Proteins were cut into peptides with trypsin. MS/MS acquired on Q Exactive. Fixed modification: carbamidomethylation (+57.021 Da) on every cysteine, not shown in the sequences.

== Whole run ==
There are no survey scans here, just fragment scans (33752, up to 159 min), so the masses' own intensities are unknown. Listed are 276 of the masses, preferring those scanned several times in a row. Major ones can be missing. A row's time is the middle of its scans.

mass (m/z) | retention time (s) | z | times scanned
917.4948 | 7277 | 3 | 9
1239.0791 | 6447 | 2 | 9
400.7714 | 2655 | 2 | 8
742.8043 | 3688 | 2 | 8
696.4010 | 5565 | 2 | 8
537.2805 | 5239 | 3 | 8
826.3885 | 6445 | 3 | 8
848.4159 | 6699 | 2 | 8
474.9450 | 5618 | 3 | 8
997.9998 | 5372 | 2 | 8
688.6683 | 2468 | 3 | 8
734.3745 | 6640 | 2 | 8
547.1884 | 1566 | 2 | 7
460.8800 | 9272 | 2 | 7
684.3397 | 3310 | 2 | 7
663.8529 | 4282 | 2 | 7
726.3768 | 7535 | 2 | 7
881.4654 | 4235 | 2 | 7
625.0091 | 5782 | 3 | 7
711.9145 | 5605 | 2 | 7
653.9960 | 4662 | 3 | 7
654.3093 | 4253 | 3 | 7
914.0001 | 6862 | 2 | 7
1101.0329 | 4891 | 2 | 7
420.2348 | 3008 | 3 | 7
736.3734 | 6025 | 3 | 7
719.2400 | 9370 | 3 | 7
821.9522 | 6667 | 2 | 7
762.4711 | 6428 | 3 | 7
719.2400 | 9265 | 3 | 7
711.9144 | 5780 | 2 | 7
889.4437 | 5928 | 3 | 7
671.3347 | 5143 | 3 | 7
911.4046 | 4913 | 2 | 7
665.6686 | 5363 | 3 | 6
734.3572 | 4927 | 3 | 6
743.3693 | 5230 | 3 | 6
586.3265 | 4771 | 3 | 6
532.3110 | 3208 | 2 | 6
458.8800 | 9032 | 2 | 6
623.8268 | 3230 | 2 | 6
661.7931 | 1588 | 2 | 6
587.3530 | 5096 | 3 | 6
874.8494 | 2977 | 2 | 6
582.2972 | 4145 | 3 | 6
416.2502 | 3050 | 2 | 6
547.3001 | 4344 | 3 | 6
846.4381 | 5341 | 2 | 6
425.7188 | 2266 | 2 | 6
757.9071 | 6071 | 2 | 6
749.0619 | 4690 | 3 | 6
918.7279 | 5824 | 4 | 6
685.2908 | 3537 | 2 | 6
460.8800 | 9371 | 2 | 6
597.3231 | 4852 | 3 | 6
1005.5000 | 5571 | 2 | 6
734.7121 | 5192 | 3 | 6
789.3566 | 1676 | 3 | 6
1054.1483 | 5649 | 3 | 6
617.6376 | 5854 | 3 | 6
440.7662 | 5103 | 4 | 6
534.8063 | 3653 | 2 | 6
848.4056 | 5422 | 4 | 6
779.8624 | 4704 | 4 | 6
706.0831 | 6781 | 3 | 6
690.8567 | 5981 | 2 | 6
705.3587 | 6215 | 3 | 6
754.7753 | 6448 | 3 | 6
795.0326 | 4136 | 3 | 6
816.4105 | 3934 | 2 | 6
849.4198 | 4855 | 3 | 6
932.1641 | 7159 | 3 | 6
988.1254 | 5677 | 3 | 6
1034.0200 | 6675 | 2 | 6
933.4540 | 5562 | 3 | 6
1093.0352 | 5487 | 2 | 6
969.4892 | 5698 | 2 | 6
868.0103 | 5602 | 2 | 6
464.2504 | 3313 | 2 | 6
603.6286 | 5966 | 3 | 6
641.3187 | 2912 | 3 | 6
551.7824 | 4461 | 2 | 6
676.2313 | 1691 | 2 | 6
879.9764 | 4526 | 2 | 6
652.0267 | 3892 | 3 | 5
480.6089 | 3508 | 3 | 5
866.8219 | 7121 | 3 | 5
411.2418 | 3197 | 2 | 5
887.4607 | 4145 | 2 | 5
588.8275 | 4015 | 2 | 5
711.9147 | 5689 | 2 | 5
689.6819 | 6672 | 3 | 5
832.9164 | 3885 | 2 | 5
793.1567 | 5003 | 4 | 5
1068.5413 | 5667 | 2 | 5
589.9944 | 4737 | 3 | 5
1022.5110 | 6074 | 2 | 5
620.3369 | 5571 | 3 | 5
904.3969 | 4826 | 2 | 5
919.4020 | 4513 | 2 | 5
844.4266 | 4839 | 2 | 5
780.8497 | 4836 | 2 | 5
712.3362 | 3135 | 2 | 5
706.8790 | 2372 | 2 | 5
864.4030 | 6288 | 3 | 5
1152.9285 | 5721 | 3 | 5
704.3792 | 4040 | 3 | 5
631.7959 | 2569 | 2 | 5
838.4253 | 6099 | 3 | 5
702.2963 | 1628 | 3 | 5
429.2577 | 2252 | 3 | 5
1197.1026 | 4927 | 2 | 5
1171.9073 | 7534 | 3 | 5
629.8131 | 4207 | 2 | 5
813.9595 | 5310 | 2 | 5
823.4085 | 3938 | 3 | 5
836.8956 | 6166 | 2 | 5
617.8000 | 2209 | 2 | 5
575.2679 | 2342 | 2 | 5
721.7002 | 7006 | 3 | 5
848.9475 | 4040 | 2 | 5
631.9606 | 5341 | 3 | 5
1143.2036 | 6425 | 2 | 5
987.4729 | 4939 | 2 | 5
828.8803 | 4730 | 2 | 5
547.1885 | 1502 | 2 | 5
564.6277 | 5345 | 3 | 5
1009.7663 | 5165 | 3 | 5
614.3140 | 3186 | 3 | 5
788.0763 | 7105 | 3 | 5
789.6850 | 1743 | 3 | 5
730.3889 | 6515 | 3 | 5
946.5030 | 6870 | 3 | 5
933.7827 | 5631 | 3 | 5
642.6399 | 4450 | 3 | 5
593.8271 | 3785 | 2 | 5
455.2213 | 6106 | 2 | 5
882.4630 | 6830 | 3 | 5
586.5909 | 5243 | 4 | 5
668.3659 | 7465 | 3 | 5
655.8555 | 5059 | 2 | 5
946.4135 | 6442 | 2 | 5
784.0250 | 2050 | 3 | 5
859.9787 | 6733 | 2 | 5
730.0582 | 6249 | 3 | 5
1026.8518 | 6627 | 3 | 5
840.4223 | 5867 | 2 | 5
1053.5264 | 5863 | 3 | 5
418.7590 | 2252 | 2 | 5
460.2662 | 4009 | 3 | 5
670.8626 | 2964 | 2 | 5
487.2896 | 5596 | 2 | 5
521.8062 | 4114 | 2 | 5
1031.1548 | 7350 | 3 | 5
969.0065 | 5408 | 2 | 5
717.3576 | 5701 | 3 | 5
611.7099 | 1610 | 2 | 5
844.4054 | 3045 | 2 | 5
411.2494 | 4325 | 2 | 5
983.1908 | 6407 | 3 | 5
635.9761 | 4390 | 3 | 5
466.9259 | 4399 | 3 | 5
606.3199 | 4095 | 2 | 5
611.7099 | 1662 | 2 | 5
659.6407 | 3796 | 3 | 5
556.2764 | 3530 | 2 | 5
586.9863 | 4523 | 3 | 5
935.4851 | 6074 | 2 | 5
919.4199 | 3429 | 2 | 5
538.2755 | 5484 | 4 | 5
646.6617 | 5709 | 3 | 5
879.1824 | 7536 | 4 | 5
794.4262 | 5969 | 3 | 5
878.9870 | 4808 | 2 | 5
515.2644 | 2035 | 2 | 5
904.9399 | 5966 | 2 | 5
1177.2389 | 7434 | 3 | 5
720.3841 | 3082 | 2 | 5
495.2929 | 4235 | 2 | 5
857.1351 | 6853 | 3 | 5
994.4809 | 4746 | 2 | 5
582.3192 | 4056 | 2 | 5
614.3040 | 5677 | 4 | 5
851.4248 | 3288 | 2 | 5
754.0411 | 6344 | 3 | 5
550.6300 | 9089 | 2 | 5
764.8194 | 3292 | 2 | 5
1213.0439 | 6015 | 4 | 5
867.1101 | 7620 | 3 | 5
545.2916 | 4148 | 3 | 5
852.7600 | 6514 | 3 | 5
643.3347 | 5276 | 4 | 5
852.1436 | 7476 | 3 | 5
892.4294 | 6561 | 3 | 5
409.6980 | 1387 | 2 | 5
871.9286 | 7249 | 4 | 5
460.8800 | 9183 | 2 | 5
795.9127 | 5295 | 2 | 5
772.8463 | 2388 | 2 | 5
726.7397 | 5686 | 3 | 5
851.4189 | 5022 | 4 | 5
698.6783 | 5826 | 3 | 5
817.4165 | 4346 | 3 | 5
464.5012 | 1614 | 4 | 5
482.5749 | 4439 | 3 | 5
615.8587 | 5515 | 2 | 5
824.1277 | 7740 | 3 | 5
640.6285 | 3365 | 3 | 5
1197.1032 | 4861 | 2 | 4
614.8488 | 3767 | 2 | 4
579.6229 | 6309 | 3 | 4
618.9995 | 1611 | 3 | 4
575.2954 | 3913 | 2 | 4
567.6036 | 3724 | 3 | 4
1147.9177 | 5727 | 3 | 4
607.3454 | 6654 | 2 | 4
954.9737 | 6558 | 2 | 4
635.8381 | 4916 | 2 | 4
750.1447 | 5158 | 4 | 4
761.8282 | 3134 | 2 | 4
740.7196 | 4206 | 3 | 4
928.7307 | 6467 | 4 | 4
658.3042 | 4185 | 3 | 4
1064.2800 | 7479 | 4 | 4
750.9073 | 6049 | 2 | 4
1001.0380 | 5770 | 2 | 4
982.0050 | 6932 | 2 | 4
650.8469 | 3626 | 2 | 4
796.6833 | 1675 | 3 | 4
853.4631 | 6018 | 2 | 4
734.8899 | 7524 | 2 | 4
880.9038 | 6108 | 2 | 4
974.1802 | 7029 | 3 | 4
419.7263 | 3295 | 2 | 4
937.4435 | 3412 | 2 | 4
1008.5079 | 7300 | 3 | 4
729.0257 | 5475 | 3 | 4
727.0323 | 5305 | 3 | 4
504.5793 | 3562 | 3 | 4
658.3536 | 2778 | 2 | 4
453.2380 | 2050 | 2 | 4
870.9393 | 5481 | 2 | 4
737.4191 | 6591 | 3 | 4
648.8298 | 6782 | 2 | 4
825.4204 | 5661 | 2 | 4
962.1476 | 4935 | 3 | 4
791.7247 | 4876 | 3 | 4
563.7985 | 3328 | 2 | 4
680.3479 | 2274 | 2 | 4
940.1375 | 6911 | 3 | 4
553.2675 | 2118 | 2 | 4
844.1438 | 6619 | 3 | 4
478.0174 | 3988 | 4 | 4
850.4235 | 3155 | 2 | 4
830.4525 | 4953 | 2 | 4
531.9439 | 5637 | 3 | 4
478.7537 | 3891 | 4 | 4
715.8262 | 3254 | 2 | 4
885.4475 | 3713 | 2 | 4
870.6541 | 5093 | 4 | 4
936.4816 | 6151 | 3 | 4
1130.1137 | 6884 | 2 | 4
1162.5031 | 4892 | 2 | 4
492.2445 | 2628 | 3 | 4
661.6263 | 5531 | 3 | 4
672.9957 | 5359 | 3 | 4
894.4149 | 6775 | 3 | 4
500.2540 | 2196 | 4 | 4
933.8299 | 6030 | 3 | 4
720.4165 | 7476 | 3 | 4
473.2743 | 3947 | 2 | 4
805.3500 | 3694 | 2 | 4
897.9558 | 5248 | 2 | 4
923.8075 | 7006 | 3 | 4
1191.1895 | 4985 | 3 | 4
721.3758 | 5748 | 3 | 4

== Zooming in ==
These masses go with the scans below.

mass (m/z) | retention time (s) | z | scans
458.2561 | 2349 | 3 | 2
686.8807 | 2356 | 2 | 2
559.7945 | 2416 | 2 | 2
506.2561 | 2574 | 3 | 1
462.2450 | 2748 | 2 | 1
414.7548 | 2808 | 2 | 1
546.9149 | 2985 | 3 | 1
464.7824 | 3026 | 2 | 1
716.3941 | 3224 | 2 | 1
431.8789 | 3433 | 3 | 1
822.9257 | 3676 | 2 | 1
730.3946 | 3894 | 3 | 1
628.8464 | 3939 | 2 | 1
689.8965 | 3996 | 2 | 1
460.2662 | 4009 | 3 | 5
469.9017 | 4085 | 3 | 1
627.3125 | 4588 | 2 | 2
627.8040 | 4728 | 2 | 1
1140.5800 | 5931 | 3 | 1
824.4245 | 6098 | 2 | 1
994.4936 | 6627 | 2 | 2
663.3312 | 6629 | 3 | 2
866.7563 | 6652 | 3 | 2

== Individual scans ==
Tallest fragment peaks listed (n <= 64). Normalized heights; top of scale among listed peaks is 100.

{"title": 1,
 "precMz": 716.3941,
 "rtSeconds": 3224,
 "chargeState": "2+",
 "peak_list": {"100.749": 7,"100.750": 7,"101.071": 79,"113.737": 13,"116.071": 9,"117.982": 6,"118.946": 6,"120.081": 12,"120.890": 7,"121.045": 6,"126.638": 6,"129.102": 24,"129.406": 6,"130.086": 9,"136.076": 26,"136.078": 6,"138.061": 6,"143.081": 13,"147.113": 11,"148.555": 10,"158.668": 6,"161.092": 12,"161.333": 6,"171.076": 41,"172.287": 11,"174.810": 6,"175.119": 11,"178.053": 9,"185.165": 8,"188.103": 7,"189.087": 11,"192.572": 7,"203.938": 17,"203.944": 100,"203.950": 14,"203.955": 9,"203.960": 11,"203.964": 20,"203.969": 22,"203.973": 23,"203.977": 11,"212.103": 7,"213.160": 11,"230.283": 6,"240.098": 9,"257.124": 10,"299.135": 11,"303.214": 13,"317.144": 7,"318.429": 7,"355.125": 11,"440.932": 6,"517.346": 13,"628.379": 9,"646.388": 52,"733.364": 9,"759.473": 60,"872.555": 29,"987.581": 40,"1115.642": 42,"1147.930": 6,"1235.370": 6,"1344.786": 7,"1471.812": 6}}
Sequences that fit:
1. STQQDLIETIRK (0.99)
Annotated peaks: 147.113 -> y1 | 303.214 -> y2 | 517.346 -> y4 | 646.388 -> y5 | 759.473 -> y6 | 872.555 -> y7 | 987.581 -> y8 | 1115.642 -> y9 | 189.087 -> b2 | 317.144 -> b3 | 129.102 -> y1-H2O | 130.086 -> y1-NH3 | 628.379 -> y5-H2O | 171.076 -> b2-H2O | 299.135 -> b3-H2O | 161.092 -> a2 | 101.071 -> imm. Q

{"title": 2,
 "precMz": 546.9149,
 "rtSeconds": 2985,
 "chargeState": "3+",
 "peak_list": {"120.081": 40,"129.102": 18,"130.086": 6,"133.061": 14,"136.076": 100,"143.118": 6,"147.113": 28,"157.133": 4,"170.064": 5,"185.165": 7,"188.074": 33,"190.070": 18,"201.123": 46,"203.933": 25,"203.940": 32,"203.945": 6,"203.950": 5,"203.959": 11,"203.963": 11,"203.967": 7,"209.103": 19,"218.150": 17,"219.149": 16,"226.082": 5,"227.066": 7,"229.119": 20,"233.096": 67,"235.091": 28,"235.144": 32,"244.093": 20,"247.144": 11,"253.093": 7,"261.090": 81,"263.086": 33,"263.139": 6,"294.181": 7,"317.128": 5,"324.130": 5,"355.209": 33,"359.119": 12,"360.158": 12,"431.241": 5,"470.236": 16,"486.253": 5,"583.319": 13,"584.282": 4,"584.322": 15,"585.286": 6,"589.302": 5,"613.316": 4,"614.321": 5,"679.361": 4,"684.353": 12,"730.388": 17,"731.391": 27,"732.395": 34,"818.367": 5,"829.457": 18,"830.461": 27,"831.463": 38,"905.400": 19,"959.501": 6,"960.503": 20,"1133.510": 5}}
Sequences that fit:
1. VYDQDLSEEEHFK (0.99)
Annotated peaks: 147.113 -> y1 | 294.181 -> y2 | 431.241 -> y3 | 818.367 -> y6 | 905.400 -> y7 | 1133.510 -> y9 | 263.139 -> b2 | 129.102 -> y1-H2O | 130.086 -> y1-NH3 | 360.158 -> b3-H2O | 235.144 -> a2 | 359.119 -> DQD internal | 120.081 -> imm. F | 136.076 -> imm. Y

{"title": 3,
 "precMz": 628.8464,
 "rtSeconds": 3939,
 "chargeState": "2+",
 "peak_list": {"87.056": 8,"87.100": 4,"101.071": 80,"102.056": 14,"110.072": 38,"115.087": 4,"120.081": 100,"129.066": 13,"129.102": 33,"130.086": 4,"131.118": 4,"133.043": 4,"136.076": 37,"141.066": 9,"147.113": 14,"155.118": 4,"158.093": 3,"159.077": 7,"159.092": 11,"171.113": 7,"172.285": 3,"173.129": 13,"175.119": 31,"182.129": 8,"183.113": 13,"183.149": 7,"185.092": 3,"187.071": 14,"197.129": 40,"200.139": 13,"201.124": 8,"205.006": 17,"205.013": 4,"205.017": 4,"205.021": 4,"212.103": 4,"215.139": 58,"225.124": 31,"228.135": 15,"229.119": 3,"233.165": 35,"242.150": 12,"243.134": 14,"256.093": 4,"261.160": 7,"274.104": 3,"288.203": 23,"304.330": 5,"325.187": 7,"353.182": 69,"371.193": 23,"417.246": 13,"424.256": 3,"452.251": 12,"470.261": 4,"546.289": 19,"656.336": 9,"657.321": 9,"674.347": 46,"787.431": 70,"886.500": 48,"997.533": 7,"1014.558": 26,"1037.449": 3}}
Sequences that fit:
1. EIQVLQEELR (0.99)
Annotated peaks: 175.119 -> y1 | 288.203 -> y2 | 417.246 -> y3 | 546.289 -> y4 | 674.347 -> y5 | 787.431 -> y6 | 886.500 -> y7 | 1014.558 -> y8 | 243.134 -> b2 | 371.193 -> b3 | 470.261 -> b4 | 158.093 -> y1-NH3 | 656.336 -> y5-H2O | 657.321 -> y5-NH3 | 997.533 -> y8-NH3 | 225.124 -> b2-H2O | 353.182 -> b3-H2O | 452.251 -> b4-H2O | 102.056 -> a1 | 215.139 -> a2 | 200.139 -> QV-CO internal | 228.135 -> QV internal | 242.150 -> IQ internal | 101.071 -> imm. Q

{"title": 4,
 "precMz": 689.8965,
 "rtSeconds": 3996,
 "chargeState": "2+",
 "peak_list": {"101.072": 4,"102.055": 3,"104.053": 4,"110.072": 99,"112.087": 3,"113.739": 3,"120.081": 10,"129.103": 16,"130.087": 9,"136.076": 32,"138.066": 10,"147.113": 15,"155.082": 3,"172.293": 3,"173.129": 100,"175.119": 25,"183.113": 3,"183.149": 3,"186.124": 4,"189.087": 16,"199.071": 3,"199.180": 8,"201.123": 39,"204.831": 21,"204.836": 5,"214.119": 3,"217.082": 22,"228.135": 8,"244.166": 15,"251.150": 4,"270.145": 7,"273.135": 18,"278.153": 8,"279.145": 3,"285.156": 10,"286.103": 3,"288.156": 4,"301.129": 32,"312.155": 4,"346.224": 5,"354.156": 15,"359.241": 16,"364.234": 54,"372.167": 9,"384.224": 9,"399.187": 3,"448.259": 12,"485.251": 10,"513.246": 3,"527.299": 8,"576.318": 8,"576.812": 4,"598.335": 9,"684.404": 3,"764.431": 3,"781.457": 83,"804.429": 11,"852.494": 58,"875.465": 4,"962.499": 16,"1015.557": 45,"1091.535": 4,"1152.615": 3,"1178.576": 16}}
Sequences that fit:
1. ILHYAPPLDLAR (0.99)
Annotated peaks: 175.119 -> y1 | 359.241 -> y3 | 684.404 -> y6 | 781.457 -> y7 | 852.494 -> y8 | 1015.557 -> y9 | 1152.615 -> y10 | 576.812 -> y10++ | 364.234 -> b3 | 527.299 -> b4 | 598.335 -> b5 | 764.431 -> y7-NH3 | 346.224 -> b3-H2O | 199.180 -> a2 | 251.150 -> LH internal | 273.135 -> HY-CO internal | 301.129 -> HY internal | 372.167 -> HYA internal | 485.251 -> LHYA internal | 110.072 -> imm. H | 112.087 -> imm. R-NH3 | 136.076 -> imm. Y

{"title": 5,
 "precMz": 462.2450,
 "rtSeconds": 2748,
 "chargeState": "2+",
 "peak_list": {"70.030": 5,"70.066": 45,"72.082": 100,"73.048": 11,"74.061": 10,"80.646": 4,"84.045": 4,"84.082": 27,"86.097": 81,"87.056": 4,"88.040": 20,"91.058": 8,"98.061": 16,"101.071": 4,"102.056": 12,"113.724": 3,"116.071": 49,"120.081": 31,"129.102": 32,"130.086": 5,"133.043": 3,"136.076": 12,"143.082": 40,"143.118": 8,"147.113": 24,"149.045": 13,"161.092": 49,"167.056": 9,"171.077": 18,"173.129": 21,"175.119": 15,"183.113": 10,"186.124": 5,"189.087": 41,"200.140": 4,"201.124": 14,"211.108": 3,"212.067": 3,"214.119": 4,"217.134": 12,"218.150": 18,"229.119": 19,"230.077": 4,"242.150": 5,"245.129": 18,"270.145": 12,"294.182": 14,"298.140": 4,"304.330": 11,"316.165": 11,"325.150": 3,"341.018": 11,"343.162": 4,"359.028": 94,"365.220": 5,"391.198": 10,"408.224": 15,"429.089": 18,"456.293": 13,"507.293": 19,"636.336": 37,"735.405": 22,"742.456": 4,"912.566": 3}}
Sequences that fit:
1. STVEVNFK (0.99)
Annotated peaks: 147.113 -> y1 | 294.182 -> y2 | 408.224 -> y3 | 507.293 -> y4 | 636.336 -> y5 | 735.405 -> y6 | 189.087 -> b2 | 129.102 -> y1-H2O | 130.086 -> y1-NH3 | 391.198 -> y3-NH3 | 171.077 -> b2-H2O | 270.145 -> b3-H2O | 161.092 -> a2 | 325.150 -> EVN-H2O internal | 343.162 -> EVN internal | 72.082 -> imm. V | 74.061 -> imm. T | 84.045 -> imm. E-H2O | 84.082 -> imm. K-NH3 | 87.056 -> imm. N | 102.056 -> imm. E | 120.081 -> imm. F

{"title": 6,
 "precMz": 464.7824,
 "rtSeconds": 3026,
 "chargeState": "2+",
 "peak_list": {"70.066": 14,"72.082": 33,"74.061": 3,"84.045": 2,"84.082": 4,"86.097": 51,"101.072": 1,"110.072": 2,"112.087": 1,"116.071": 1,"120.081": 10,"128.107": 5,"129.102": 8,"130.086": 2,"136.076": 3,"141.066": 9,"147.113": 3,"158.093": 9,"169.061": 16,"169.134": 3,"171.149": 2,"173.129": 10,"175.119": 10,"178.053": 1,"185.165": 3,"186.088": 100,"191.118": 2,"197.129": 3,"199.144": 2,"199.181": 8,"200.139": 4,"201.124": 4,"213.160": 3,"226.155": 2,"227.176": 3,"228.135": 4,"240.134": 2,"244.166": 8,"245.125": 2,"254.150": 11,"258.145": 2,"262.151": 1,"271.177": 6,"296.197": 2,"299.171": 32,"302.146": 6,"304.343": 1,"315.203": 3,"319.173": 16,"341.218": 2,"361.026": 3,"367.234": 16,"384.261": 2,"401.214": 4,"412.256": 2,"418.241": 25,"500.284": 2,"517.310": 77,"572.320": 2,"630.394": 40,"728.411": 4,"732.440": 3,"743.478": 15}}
Sequences that fit:
1. ANLIVVGSR (0.99)
Annotated peaks: 175.119 -> y1 | 262.151 -> y2 | 319.173 -> y3 | 418.241 -> y4 | 517.310 -> y5 | 630.394 -> y6 | 743.478 -> y7 | 186.088 -> b2 | 299.171 -> b3 | 412.256 -> b4 | 245.125 -> y2-NH3 | 302.146 -> y3-NH3 | 401.214 -> y4-NH3 | 500.284 -> y5-NH3 | 169.061 -> b2-NH3 | 158.093 -> a2 | 271.177 -> a3 | 384.261 -> a4 | 171.149 -> VV-CO internal | 185.165 -> IV-CO internal | 199.144 -> VV internal | 199.181 -> LI-CO internal | 200.139 -> NL-CO internal | 213.160 -> IV internal | 227.176 -> LI internal | 228.135 -> NL internal | 341.218 -> NLI internal | 72.082 -> imm. V | 86.097 -> imm. L/I | 112.087 -> imm. R-NH3
Apparently also in the isolation window: VTGVAWAPK/2 at m/z 464.77, with 147.113 -> y1 | 201.124 -> b2 | 244.166 -> y2 | 258.145 -> b3 | 315.203 -> y3 | 572.320 -> y5 | 728.411 -> y7

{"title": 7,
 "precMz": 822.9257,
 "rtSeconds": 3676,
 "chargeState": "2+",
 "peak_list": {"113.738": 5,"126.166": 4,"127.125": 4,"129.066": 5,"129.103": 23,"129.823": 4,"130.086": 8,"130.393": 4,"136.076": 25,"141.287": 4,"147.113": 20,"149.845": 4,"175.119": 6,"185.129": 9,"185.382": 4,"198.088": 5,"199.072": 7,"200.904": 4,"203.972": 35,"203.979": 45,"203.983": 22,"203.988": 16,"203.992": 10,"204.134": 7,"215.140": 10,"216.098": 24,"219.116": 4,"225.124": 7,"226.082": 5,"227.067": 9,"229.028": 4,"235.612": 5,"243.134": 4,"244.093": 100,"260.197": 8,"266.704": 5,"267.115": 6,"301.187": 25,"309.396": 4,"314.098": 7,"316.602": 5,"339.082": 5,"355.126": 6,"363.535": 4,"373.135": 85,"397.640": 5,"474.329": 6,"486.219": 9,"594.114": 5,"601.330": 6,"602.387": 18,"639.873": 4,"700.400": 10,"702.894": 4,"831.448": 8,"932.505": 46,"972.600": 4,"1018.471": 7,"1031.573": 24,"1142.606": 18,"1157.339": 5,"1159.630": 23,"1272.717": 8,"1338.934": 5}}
Sequences that fit:
1. NEEIQVTNDGATILK (0.99)
Annotated peaks: 147.113 -> y1 | 260.197 -> y2 | 474.329 -> y4 | 602.387 -> y6 | 932.505 -> y9 | 1031.573 -> y10 | 1159.630 -> y11 | 1272.717 -> y12 | 244.093 -> b2 | 373.135 -> b3 | 486.219 -> b4 | 129.103 -> y1-H2O | 130.086 -> y1-NH3 | 1142.606 -> y11-NH3 | 226.082 -> b2-H2O | 227.067 -> b2-NH3 | 355.126 -> b3-H2O | 216.098 -> a2 | 129.066 -> GA internal | 215.140 -> TI internal | 225.124 -> EI-H2O internal | 243.134 -> EI internal

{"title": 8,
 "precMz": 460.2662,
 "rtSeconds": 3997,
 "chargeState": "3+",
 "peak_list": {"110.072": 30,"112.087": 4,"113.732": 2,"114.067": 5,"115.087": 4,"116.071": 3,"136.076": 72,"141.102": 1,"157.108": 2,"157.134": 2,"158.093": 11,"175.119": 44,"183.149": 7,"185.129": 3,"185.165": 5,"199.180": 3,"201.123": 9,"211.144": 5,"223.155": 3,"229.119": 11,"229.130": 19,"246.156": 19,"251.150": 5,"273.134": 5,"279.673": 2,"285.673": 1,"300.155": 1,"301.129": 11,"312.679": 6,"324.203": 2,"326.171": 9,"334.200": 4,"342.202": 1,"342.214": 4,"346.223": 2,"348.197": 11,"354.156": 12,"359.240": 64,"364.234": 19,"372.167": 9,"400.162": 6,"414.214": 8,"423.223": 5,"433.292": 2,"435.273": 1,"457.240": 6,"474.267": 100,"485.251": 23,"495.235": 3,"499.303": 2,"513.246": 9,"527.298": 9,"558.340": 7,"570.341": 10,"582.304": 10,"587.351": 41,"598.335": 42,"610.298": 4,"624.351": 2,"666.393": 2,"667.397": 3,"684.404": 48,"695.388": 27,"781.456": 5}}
The same neutral mass as scan 4, in a different charge state and at about the same time. Shared peaks include scan 4's b3, b4, b5, y1, y3, y6 and y7.
Sequences that fit:
1. ILHYAPPLDLAR (0.99)
Annotated peaks: 175.119 -> y1 | 246.156 -> y2 | 359.240 -> y3 | 474.267 -> y4 | 587.351 -> y5 | 684.404 -> y6 | 781.456 -> y7 | 364.234 -> b3 | 527.298 -> b4 | 598.335 -> b5 | 695.388 -> b6 | 348.197 -> b6++ | 157.108 -> y1-H2O | 158.093 -> y1-NH3 | 229.130 -> y2-NH3 | 342.214 -> y3-NH3 | 457.240 -> y4-NH3 | 666.393 -> y6-H2O | 624.351 -> y11-H2O++ | 346.223 -> b3-H2O | 199.180 -> a2 | 499.303 -> a4 | 570.341 -> a5 | 667.397 -> a6 | 157.134 -> LA-CO internal | 183.149 -> PL-CO internal | 185.129 -> LA internal | 201.123 -> LD-CO internal | 211.144 -> PL internal | 223.155 -> LH-CO internal | 229.119 -> LD internal | 251.150 -> LH internal | 273.134 -> HY-CO internal | 300.155 -> DLA internal | 301.129 -> HY internal | 326.171 -> PLD internal | 342.202 -> LDL internal | 372.167 -> HYA internal | 414.214 -> LHY internal | 423.223 -> PPLD internal | 485.251 -> LHYA internal | 110.072 -> imm. H | 112.087 -> imm. R-NH3 | 136.076 -> imm. Y

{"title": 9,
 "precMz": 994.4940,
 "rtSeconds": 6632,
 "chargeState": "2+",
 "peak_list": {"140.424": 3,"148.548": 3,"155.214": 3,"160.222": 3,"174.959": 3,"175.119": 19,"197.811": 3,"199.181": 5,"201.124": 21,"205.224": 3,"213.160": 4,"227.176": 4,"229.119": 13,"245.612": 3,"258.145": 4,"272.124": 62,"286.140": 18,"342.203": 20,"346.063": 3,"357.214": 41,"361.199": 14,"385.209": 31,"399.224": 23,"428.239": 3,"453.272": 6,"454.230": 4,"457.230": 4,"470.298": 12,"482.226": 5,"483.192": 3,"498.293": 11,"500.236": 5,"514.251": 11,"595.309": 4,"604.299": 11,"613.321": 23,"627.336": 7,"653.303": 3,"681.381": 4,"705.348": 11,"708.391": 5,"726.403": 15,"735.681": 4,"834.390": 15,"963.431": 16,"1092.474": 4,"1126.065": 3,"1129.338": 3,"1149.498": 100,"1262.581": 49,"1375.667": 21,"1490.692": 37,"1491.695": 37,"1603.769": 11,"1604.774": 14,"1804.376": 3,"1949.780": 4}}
Sequences that fit:
1. VGDIIDIIGEEETGWWR (0.99)
Annotated peaks: 175.119 -> y1 | 361.199 -> y2 | 604.299 -> y4 | 705.348 -> y5 | 834.390 -> y6 | 963.431 -> y7 | 1092.474 -> y8 | 1149.498 -> y9 | 1262.581 -> y10 | 1375.667 -> y11 | 1490.692 -> y12 | 1603.769 -> y13 | 272.124 -> b3 | 385.209 -> b4 | 498.293 -> b5 | 613.321 -> b6 | 726.403 -> b7 | 595.309 -> b6-H2O | 708.391 -> b7-H2O | 357.214 -> a4 | 470.298 -> a5 | 199.181 -> II-CO internal | 201.124 -> DI-CO internal | 227.176 -> II internal | 229.119 -> DI internal | 286.140 -> GDI internal | 342.203 -> DII internal | 399.224 -> GDII internal | 457.230 -> DIID internal | 1491.695 -> y12 isotope | 1604.774 -> y13 isotope

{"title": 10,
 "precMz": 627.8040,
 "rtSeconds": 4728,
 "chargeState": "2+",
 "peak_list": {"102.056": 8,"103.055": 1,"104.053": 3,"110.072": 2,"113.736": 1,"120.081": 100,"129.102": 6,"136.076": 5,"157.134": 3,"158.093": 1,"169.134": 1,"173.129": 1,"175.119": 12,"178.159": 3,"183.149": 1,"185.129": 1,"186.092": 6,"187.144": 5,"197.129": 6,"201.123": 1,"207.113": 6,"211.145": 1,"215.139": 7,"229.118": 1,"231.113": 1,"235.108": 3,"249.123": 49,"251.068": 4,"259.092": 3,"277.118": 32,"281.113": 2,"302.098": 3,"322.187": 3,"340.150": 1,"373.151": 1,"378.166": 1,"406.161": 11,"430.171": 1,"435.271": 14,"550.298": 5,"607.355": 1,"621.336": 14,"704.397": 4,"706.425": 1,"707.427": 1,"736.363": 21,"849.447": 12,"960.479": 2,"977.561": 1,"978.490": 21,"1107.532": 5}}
Sequences that fit:
1. FEEIN[Deamidated]ADLFR (0.99)
Annotated peaks: 175.119 -> y1 | 322.187 -> y2 | 435.271 -> y3 | 550.298 -> y4 | 621.336 -> y5 | 736.363 -> y6 | 849.447 -> y7 | 978.490 -> y8 | 1107.532 -> y9 | 277.118 -> b2 | 406.161 -> b3 | 158.093 -> y1-NH3 | 960.479 -> y8-H2O | 249.123 -> a2 | 378.166 -> a3 | 201.123 -> IN[Deamidated]-CO internal | 229.118 -> IN[Deamidated] internal | 259.092 -> EE internal | 302.098 -> N[Deamidated]AD internal | 102.056 -> imm. E | 120.081 -> imm. F

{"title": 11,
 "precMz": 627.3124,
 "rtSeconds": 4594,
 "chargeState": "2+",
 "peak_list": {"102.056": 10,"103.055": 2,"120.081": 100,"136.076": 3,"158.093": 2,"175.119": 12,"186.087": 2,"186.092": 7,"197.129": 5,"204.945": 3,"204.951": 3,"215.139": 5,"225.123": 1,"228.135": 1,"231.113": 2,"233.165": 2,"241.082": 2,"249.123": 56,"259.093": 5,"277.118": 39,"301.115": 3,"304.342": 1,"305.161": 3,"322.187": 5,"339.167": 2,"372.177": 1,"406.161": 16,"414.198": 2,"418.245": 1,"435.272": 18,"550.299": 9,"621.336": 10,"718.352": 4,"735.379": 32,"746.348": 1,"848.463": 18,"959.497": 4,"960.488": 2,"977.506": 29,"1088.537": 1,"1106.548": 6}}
Compared with scan 10, this peptide measures about 0.98 Da lighter. The peaks in common include scan 10's b2, b3, y1, y2, y3, y4 and y5. Shifted by that mass: scan 10's y6 to 735.379, y7 to 848.463, y8 to 977.506, y9 to 1106.548.
Sequences that fit:
1. FEEINADLFR (0.99)
Annotated peaks: 175.119 -> y1 | 322.187 -> y2 | 435.272 -> y3 | 550.299 -> y4 | 621.336 -> y5 | 735.379 -> y6 | 848.463 -> y7 | 977.506 -> y8 | 1106.548 -> y9 | 277.118 -> b2 | 406.161 -> b3 | 158.093 -> y1-NH3 | 305.161 -> y2-NH3 | 418.245 -> y3-NH3 | 718.352 -> y6-NH3 | 959.497 -> y8-H2O | 1088.537 -> y9-H2O | 249.123 -> a2 | 186.087 -> NA internal | 228.135 -> IN internal | 241.082 -> EE-H2O internal | 259.093 -> EE internal | 301.115 -> NAD internal | 372.177 -> EEI internal | 414.198 -> INAD internal | 102.056 -> imm. E | 120.081 -> imm. F

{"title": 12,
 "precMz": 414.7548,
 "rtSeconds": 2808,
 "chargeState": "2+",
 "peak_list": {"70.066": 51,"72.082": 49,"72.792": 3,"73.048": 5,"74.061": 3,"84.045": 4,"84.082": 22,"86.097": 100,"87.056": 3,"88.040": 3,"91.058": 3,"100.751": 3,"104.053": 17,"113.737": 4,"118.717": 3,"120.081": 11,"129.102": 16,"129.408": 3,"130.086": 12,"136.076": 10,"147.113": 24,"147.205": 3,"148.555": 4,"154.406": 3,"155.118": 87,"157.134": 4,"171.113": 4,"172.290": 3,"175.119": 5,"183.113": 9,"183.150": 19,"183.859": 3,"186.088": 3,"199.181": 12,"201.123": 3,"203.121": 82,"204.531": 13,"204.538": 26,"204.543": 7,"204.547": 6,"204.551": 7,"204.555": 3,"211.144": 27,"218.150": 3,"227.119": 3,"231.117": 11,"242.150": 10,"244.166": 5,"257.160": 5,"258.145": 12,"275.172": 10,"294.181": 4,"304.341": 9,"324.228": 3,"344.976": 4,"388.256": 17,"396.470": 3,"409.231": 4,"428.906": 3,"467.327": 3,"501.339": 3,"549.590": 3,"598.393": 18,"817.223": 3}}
Sequences that fit:
1. VMPIIQK (0.98)
Annotated peaks: 147.113 -> y1 | 275.172 -> y2 | 388.256 -> y3 | 501.339 -> y4 | 598.393 -> y5 | 231.117 -> b2 | 129.102 -> y1-H2O | 130.086 -> y1-NH3 | 257.160 -> y2-H2O | 258.145 -> y2-NH3 | 203.121 -> a2 | 183.150 -> PI-CO internal | 211.144 -> PI internal | 242.150 -> IQ internal | 324.228 -> PII internal | 70.066 -> imm. P | 72.082 -> imm. V | 84.045 -> imm. Q-NH3 | 84.082 -> imm. K-NH3 | 86.097 -> imm. L/I | 104.053 -> imm. M

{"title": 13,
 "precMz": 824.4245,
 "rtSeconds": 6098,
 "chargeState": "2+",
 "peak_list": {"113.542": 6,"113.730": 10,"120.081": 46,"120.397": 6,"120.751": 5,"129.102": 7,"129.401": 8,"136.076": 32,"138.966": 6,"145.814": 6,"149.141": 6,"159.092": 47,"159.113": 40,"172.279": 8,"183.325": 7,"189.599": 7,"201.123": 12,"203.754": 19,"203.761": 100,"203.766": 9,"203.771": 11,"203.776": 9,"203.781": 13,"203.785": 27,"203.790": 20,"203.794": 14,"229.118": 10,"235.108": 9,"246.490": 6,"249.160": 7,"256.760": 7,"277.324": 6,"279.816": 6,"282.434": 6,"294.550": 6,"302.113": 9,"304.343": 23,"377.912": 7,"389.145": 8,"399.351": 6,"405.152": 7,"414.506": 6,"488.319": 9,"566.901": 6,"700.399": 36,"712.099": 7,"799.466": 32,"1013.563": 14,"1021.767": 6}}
Sequences that fit:
1. WDSFVDVVPDLISR (0.90)
Annotated peaks: 488.319 -> y4 | 700.399 -> y6 | 799.466 -> y7 | 1013.563 -> y9 | 302.113 -> b2 | 389.145 -> b3 | 120.081 -> imm. F | 159.092 -> imm. W

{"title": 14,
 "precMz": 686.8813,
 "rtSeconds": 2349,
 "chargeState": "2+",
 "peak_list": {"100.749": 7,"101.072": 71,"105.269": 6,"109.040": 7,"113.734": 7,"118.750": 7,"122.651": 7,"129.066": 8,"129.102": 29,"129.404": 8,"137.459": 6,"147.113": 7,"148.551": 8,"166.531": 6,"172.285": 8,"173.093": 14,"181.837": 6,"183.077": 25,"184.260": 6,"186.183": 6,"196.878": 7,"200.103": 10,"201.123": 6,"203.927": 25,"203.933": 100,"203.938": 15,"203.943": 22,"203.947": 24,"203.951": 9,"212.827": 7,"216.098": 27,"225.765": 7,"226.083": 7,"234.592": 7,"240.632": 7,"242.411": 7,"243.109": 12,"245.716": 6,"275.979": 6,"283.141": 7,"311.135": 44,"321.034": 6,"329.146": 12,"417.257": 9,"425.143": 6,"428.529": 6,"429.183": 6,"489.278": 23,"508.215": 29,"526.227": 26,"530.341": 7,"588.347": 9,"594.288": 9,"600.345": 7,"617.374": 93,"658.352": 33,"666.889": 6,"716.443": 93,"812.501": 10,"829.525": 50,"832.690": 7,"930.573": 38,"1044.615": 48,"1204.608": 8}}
Sequences that fit:
1. EAQNTLVSINRK (0.99)
Annotated peaks: 147.113 -> y1 | 417.257 -> y3 | 530.341 -> y4 | 617.374 -> y5 | 716.443 -> y6 | 829.525 -> y7 | 930.573 -> y8 | 1044.615 -> y9 | 329.146 -> b3 | 129.102 -> y1-H2O | 600.345 -> y5-NH3 | 812.501 -> y7-NH3 | 183.077 -> b2-H2O | 311.135 -> b3-H2O | 526.227 -> b5-H2O | 173.093 -> a2 | 200.103 -> AQ internal | 201.123 -> SI internal | 216.098 -> NT internal | 243.109 -> QN internal | 101.072 -> imm. Q

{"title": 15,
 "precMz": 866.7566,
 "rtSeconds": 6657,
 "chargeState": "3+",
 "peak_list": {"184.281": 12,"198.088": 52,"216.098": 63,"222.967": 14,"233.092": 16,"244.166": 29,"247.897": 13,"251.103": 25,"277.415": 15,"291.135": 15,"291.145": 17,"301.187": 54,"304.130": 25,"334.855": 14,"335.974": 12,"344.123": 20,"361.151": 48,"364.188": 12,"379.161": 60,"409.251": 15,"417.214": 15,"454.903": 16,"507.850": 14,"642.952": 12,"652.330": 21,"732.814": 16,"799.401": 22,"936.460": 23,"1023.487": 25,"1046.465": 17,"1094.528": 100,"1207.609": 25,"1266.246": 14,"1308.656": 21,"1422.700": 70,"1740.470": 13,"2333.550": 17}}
Sequences that fit:
1. QSYYSLYSAINTLASHFTSYGPK (0.99)
Annotated peaks: 244.166 -> y2 | 301.187 -> y3 | 652.330 -> y6 | 799.401 -> y7 | 936.460 -> y8 | 1023.487 -> y9 | 1094.528 -> y10 | 1207.609 -> y11 | 1308.656 -> y12 | 1422.700 -> y13 | 216.098 -> b2 | 379.161 -> b3 | 198.088 -> b2-H2O | 361.151 -> b3-H2O | 233.092 -> SY-H2O internal | 251.103 -> SY internal | 364.188 -> YSL internal

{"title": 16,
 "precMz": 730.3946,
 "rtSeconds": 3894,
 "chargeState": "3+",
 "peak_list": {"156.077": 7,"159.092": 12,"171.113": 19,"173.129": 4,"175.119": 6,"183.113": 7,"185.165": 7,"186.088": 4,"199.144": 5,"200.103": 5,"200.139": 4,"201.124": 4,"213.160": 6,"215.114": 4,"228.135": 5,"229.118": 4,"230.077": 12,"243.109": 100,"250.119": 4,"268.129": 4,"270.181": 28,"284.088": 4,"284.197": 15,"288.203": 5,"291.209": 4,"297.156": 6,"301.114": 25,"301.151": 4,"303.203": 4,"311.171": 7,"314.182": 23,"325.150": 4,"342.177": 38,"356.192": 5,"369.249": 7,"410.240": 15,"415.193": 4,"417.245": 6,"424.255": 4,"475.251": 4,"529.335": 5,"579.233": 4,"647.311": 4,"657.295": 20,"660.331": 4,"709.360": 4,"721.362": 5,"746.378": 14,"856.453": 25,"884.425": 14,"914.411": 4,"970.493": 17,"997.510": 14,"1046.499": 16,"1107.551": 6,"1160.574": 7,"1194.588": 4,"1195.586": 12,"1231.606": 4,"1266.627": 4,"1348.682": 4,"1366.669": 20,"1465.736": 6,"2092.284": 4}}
Sequences that fit:
1. GGQVIGIVVTASHNPVQDNGVK (0.99)
Annotated peaks: 303.203 -> y3 | 417.245 -> y4 | 660.331 -> y6 | 856.453 -> y8 | 970.493 -> y9 | 1107.551 -> y10 | 1194.588 -> y11 | 1366.669 -> y13 | 1465.736 -> y14 | 243.109 -> b3 | 342.177 -> b4 | 325.150 -> b4-NH3 | 215.114 -> a3 | 314.182 -> a4 | 270.181 -> VIG internal | 284.197 -> IGI internal | 311.171 -> NPV internal | 369.249 -> GIVV internal

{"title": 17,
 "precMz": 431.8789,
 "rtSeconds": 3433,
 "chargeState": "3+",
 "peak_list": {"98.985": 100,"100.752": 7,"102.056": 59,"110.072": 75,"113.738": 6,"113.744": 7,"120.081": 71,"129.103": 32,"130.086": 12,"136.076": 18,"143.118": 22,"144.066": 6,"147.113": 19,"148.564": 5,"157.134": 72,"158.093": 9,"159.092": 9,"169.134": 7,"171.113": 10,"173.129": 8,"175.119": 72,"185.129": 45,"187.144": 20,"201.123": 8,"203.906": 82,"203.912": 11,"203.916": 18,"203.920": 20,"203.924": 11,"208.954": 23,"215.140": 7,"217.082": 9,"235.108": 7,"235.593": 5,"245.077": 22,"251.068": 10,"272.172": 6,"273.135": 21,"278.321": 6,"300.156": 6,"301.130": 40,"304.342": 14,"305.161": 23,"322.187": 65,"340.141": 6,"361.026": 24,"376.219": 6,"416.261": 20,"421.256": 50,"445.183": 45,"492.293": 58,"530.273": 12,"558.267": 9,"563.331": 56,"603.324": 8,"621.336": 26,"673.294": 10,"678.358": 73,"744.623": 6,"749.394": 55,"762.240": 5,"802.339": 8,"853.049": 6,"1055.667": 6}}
Sequences that fit:
1. HYSGLDEAVFR (0.99)
Annotated peaks: 175.119 -> y1 | 322.187 -> y2 | 421.256 -> y3 | 492.293 -> y4 | 621.336 -> y5 | 301.130 -> b2 | 445.183 -> b4 | 558.267 -> b5 | 673.294 -> b6 | 802.339 -> b7 | 158.093 -> y1-NH3 | 305.161 -> y2-NH3 | 603.324 -> y5-H2O | 273.135 -> a2 | 530.273 -> a5 | 300.156 -> EAV internal | 102.056 -> imm. E | 110.072 -> imm. H | 120.081 -> imm. F | 136.076 -> imm. Y

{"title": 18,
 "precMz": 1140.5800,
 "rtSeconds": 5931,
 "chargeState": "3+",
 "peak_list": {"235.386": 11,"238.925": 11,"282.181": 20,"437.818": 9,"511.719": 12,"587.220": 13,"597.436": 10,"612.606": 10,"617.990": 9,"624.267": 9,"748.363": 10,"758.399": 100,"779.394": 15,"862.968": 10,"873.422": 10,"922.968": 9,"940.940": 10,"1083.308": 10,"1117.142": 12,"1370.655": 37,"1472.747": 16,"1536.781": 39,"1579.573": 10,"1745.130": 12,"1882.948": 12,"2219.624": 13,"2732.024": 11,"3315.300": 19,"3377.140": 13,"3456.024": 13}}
Sequences that fit:
1. KLVGDPNLEFVEMPALEPPEVQLDPNLMQR via the M+1 peak (0.45)
2. KLVGDPN[Deamidated]LEFVEMPALEPPEVQLDPNLMQR (0.10)
Deamidation and a 13C precursor both add about 1 Da.
Annotated peaks under the best match: 758.399 -> y6 | 873.422 -> y7 | 1536.781 -> y13 | 1472.747 -> b13 | 1882.948 -> b17 | 282.181 -> PAL internal

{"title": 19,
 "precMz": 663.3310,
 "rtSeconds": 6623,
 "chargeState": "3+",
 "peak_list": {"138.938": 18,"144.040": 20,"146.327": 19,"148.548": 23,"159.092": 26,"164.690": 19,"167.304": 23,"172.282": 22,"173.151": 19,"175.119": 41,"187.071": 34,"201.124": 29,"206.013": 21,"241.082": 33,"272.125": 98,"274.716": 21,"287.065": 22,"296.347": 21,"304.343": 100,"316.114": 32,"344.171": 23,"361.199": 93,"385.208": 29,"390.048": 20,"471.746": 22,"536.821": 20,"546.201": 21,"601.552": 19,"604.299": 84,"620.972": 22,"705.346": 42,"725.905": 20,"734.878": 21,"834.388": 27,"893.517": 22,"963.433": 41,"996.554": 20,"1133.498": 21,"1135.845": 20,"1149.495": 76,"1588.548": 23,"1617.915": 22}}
The same neutral mass as scan 9, at another charge and at about the same time. Shared peaks include scan 9's b4, y1, y2, y4, y5, y6, y7 and y9.
Sequences that fit:
1. VGDIIDIIGEEETGWWR (0.99)
Annotated peaks: 175.119 -> y1 | 361.199 -> y2 | 604.299 -> y4 | 705.346 -> y5 | 834.388 -> y6 | 963.433 -> y7 | 1149.495 -> y9 | 272.125 -> b3 | 385.208 -> b4 | 344.171 -> y2-NH3 | 187.071 -> GE internal | 316.114 -> GEE internal | 159.092 -> imm. W

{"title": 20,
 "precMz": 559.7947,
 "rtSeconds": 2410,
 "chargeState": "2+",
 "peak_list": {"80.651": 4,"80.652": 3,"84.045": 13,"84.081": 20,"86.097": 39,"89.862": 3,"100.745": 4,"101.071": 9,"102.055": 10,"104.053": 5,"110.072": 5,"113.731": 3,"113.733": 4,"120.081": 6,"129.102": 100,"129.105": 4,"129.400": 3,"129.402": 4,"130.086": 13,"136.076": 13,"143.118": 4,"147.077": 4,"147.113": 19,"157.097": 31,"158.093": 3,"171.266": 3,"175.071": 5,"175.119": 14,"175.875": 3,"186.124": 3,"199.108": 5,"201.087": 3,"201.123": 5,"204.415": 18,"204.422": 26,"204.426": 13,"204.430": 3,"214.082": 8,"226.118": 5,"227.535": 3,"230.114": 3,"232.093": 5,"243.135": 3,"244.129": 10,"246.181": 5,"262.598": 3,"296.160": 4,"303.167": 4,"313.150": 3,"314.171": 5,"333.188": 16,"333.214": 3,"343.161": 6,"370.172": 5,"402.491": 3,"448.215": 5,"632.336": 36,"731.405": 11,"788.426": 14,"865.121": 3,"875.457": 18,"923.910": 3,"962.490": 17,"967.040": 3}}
Sequences that fit:
1. GVSSGVALDSAR (0.99)
Annotated peaks: 175.119 -> y1 | 333.188 -> y3 | 448.215 -> y4 | 632.336 -> y6 | 731.405 -> y7 | 788.426 -> y8 | 875.457 -> y9 | 962.490 -> y10 | 157.097 -> b2 | 244.129 -> b3 | 158.093 -> y1-NH3 | 226.118 -> b3-H2O | 313.150 -> b4-H2O | 370.172 -> b5-H2O | 129.102 -> a2 | 147.077 -> SS-CO internal | 175.071 -> SS internal | 214.082 -> SSG-H2O internal | 232.093 -> SSG internal | 86.097 -> imm. L/I

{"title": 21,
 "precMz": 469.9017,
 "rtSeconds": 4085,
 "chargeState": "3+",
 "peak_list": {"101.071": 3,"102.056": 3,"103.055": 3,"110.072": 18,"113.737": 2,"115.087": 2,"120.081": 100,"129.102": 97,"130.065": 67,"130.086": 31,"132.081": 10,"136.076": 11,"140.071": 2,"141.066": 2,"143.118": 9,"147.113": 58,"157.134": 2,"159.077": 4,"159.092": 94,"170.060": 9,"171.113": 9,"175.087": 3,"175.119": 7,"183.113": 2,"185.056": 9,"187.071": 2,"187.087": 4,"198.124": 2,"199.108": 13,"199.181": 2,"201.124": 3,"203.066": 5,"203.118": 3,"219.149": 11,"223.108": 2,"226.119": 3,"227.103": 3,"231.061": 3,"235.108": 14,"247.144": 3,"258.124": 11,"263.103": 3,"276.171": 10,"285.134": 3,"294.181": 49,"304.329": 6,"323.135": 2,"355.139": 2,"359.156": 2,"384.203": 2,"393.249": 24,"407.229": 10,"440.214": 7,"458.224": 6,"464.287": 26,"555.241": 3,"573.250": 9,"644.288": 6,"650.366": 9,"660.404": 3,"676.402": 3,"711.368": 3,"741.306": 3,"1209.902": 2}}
Sequences that fit:
1. DDKVDANWAVFK (0.99)
Annotated peaks: 147.113 -> y1 | 294.181 -> y2 | 393.249 -> y3 | 464.287 -> y4 | 650.366 -> y5 | 231.061 -> b2 | 359.156 -> b3 | 458.224 -> b4 | 573.250 -> b5 | 644.288 -> b6 | 129.102 -> y1-H2O | 130.086 -> y1-NH3 | 276.171 -> y2-H2O | 440.214 -> b4-H2O | 555.241 -> b5-H2O | 741.306 -> b7-NH3 | 203.066 -> a2 | 143.118 -> AV-CO internal | 159.077 -> DA-CO internal | 171.113 -> AV internal | 187.071 -> DA internal | 219.149 -> VF-CO internal | 247.144 -> VF internal | 258.124 -> WA internal | 120.081 -> imm. F | 159.092 -> imm. W

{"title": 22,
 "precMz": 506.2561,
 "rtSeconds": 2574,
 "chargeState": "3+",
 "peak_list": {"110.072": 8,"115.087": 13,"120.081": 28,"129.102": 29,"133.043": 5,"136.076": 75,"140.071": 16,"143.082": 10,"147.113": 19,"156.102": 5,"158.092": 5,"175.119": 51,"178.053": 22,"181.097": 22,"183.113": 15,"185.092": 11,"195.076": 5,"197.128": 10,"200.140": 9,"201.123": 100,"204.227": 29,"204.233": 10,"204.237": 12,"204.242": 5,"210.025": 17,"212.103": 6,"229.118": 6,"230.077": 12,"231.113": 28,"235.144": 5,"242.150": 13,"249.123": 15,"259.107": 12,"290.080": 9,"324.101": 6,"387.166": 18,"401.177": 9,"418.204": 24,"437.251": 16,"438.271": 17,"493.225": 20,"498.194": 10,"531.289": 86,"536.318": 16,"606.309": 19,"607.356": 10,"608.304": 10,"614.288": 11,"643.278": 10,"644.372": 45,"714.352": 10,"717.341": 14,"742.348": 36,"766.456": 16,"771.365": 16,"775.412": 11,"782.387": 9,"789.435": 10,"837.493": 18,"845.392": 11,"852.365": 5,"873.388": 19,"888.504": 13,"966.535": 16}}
Sequences that fit:
1. VDRENQMILQDR (0.99)
Annotated peaks: 175.119 -> y1 | 418.204 -> y3 | 531.289 -> y4 | 644.372 -> y5 | 775.412 -> y6 | 614.288 -> b5 | 742.348 -> b6 | 873.388 -> b7 | 158.092 -> y1-NH3 | 401.177 -> y3-NH3 | 714.352 -> a6 | 845.392 -> a7

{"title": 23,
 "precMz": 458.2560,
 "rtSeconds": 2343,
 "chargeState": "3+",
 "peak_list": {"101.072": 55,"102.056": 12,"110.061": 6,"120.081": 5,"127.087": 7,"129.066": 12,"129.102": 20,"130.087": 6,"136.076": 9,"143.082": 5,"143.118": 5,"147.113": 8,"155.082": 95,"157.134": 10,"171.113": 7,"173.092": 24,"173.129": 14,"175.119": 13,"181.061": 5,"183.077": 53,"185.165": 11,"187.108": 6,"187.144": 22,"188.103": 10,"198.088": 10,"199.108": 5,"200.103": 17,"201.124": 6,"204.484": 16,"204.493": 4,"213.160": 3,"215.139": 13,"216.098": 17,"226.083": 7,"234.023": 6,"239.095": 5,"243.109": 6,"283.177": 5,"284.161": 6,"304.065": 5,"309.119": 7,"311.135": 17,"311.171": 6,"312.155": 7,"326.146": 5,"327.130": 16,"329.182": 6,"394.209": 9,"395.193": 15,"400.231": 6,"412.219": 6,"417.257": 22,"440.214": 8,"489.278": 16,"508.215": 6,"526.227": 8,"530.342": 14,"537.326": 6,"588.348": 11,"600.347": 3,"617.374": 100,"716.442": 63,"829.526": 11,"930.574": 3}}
Same neutral mass as scan 14, in a different charge state and at about the same time. Shared peaks include that scan's y1, y3, y4, y5, y6, y7 and y8.
Sequences that fit:
1. EAQNTLVSINRK (0.99)
Annotated peaks: 147.113 -> y1 | 417.257 -> y3 | 530.342 -> y4 | 617.374 -> y5 | 716.442 -> y6 | 829.526 -> y7 | 930.574 -> y8 | 129.102 -> y1-H2O | 130.087 -> y1-NH3 | 400.231 -> y3-NH3 | 600.347 -> y5-NH3 | 183.077 -> b2-H2O | 311.135 -> b3-H2O | 526.227 -> b5-H2O | 102.056 -> a1 | 173.092 -> a2 | 311.171 -> NTL-H2O internal | 329.182 -> NTL internal | 101.072 -> imm. Q

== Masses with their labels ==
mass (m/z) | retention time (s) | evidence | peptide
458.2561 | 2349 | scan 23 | EAQNTLVSINRK
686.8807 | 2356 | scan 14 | EAQNTLVSINRK
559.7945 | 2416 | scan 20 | GVSSGVALDSAR
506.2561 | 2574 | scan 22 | VDRENQMILQDR
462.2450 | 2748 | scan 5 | STVEVNFK
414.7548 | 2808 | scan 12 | VMPIIQK
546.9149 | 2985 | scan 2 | VYDQDLSEEEHFK
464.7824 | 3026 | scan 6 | ANLIVVGSR
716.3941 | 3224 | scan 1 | STQQDLIETIRK
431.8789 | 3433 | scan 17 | HYSGLDEAVFR
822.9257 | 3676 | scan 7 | NEEIQVTNDGATILK
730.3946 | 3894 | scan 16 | GGQVIGIVVTASHNPVQDNGVK
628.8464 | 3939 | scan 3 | EIQVLQEELR
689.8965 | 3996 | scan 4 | ILHYAPPLDLAR
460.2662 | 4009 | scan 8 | ILHYAPPLDLAR
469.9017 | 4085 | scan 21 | DDKVDANWAVFK
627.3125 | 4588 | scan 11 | FEEINADLFR
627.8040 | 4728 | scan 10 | FEEIN[Deamidated]ADLFR
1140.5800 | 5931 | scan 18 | KLVGDPNLEFVEMPALEPPEVQLDPNLMQR via the M+1 peak (only a guess)
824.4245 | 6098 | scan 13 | WDSFVDVVPDLISR
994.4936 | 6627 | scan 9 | VGDIIDIIGEEETGWWR
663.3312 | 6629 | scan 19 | VGDIIDIIGEEETGWWR
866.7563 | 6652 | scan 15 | QSYYSLYSAINTLASHFTSYGPK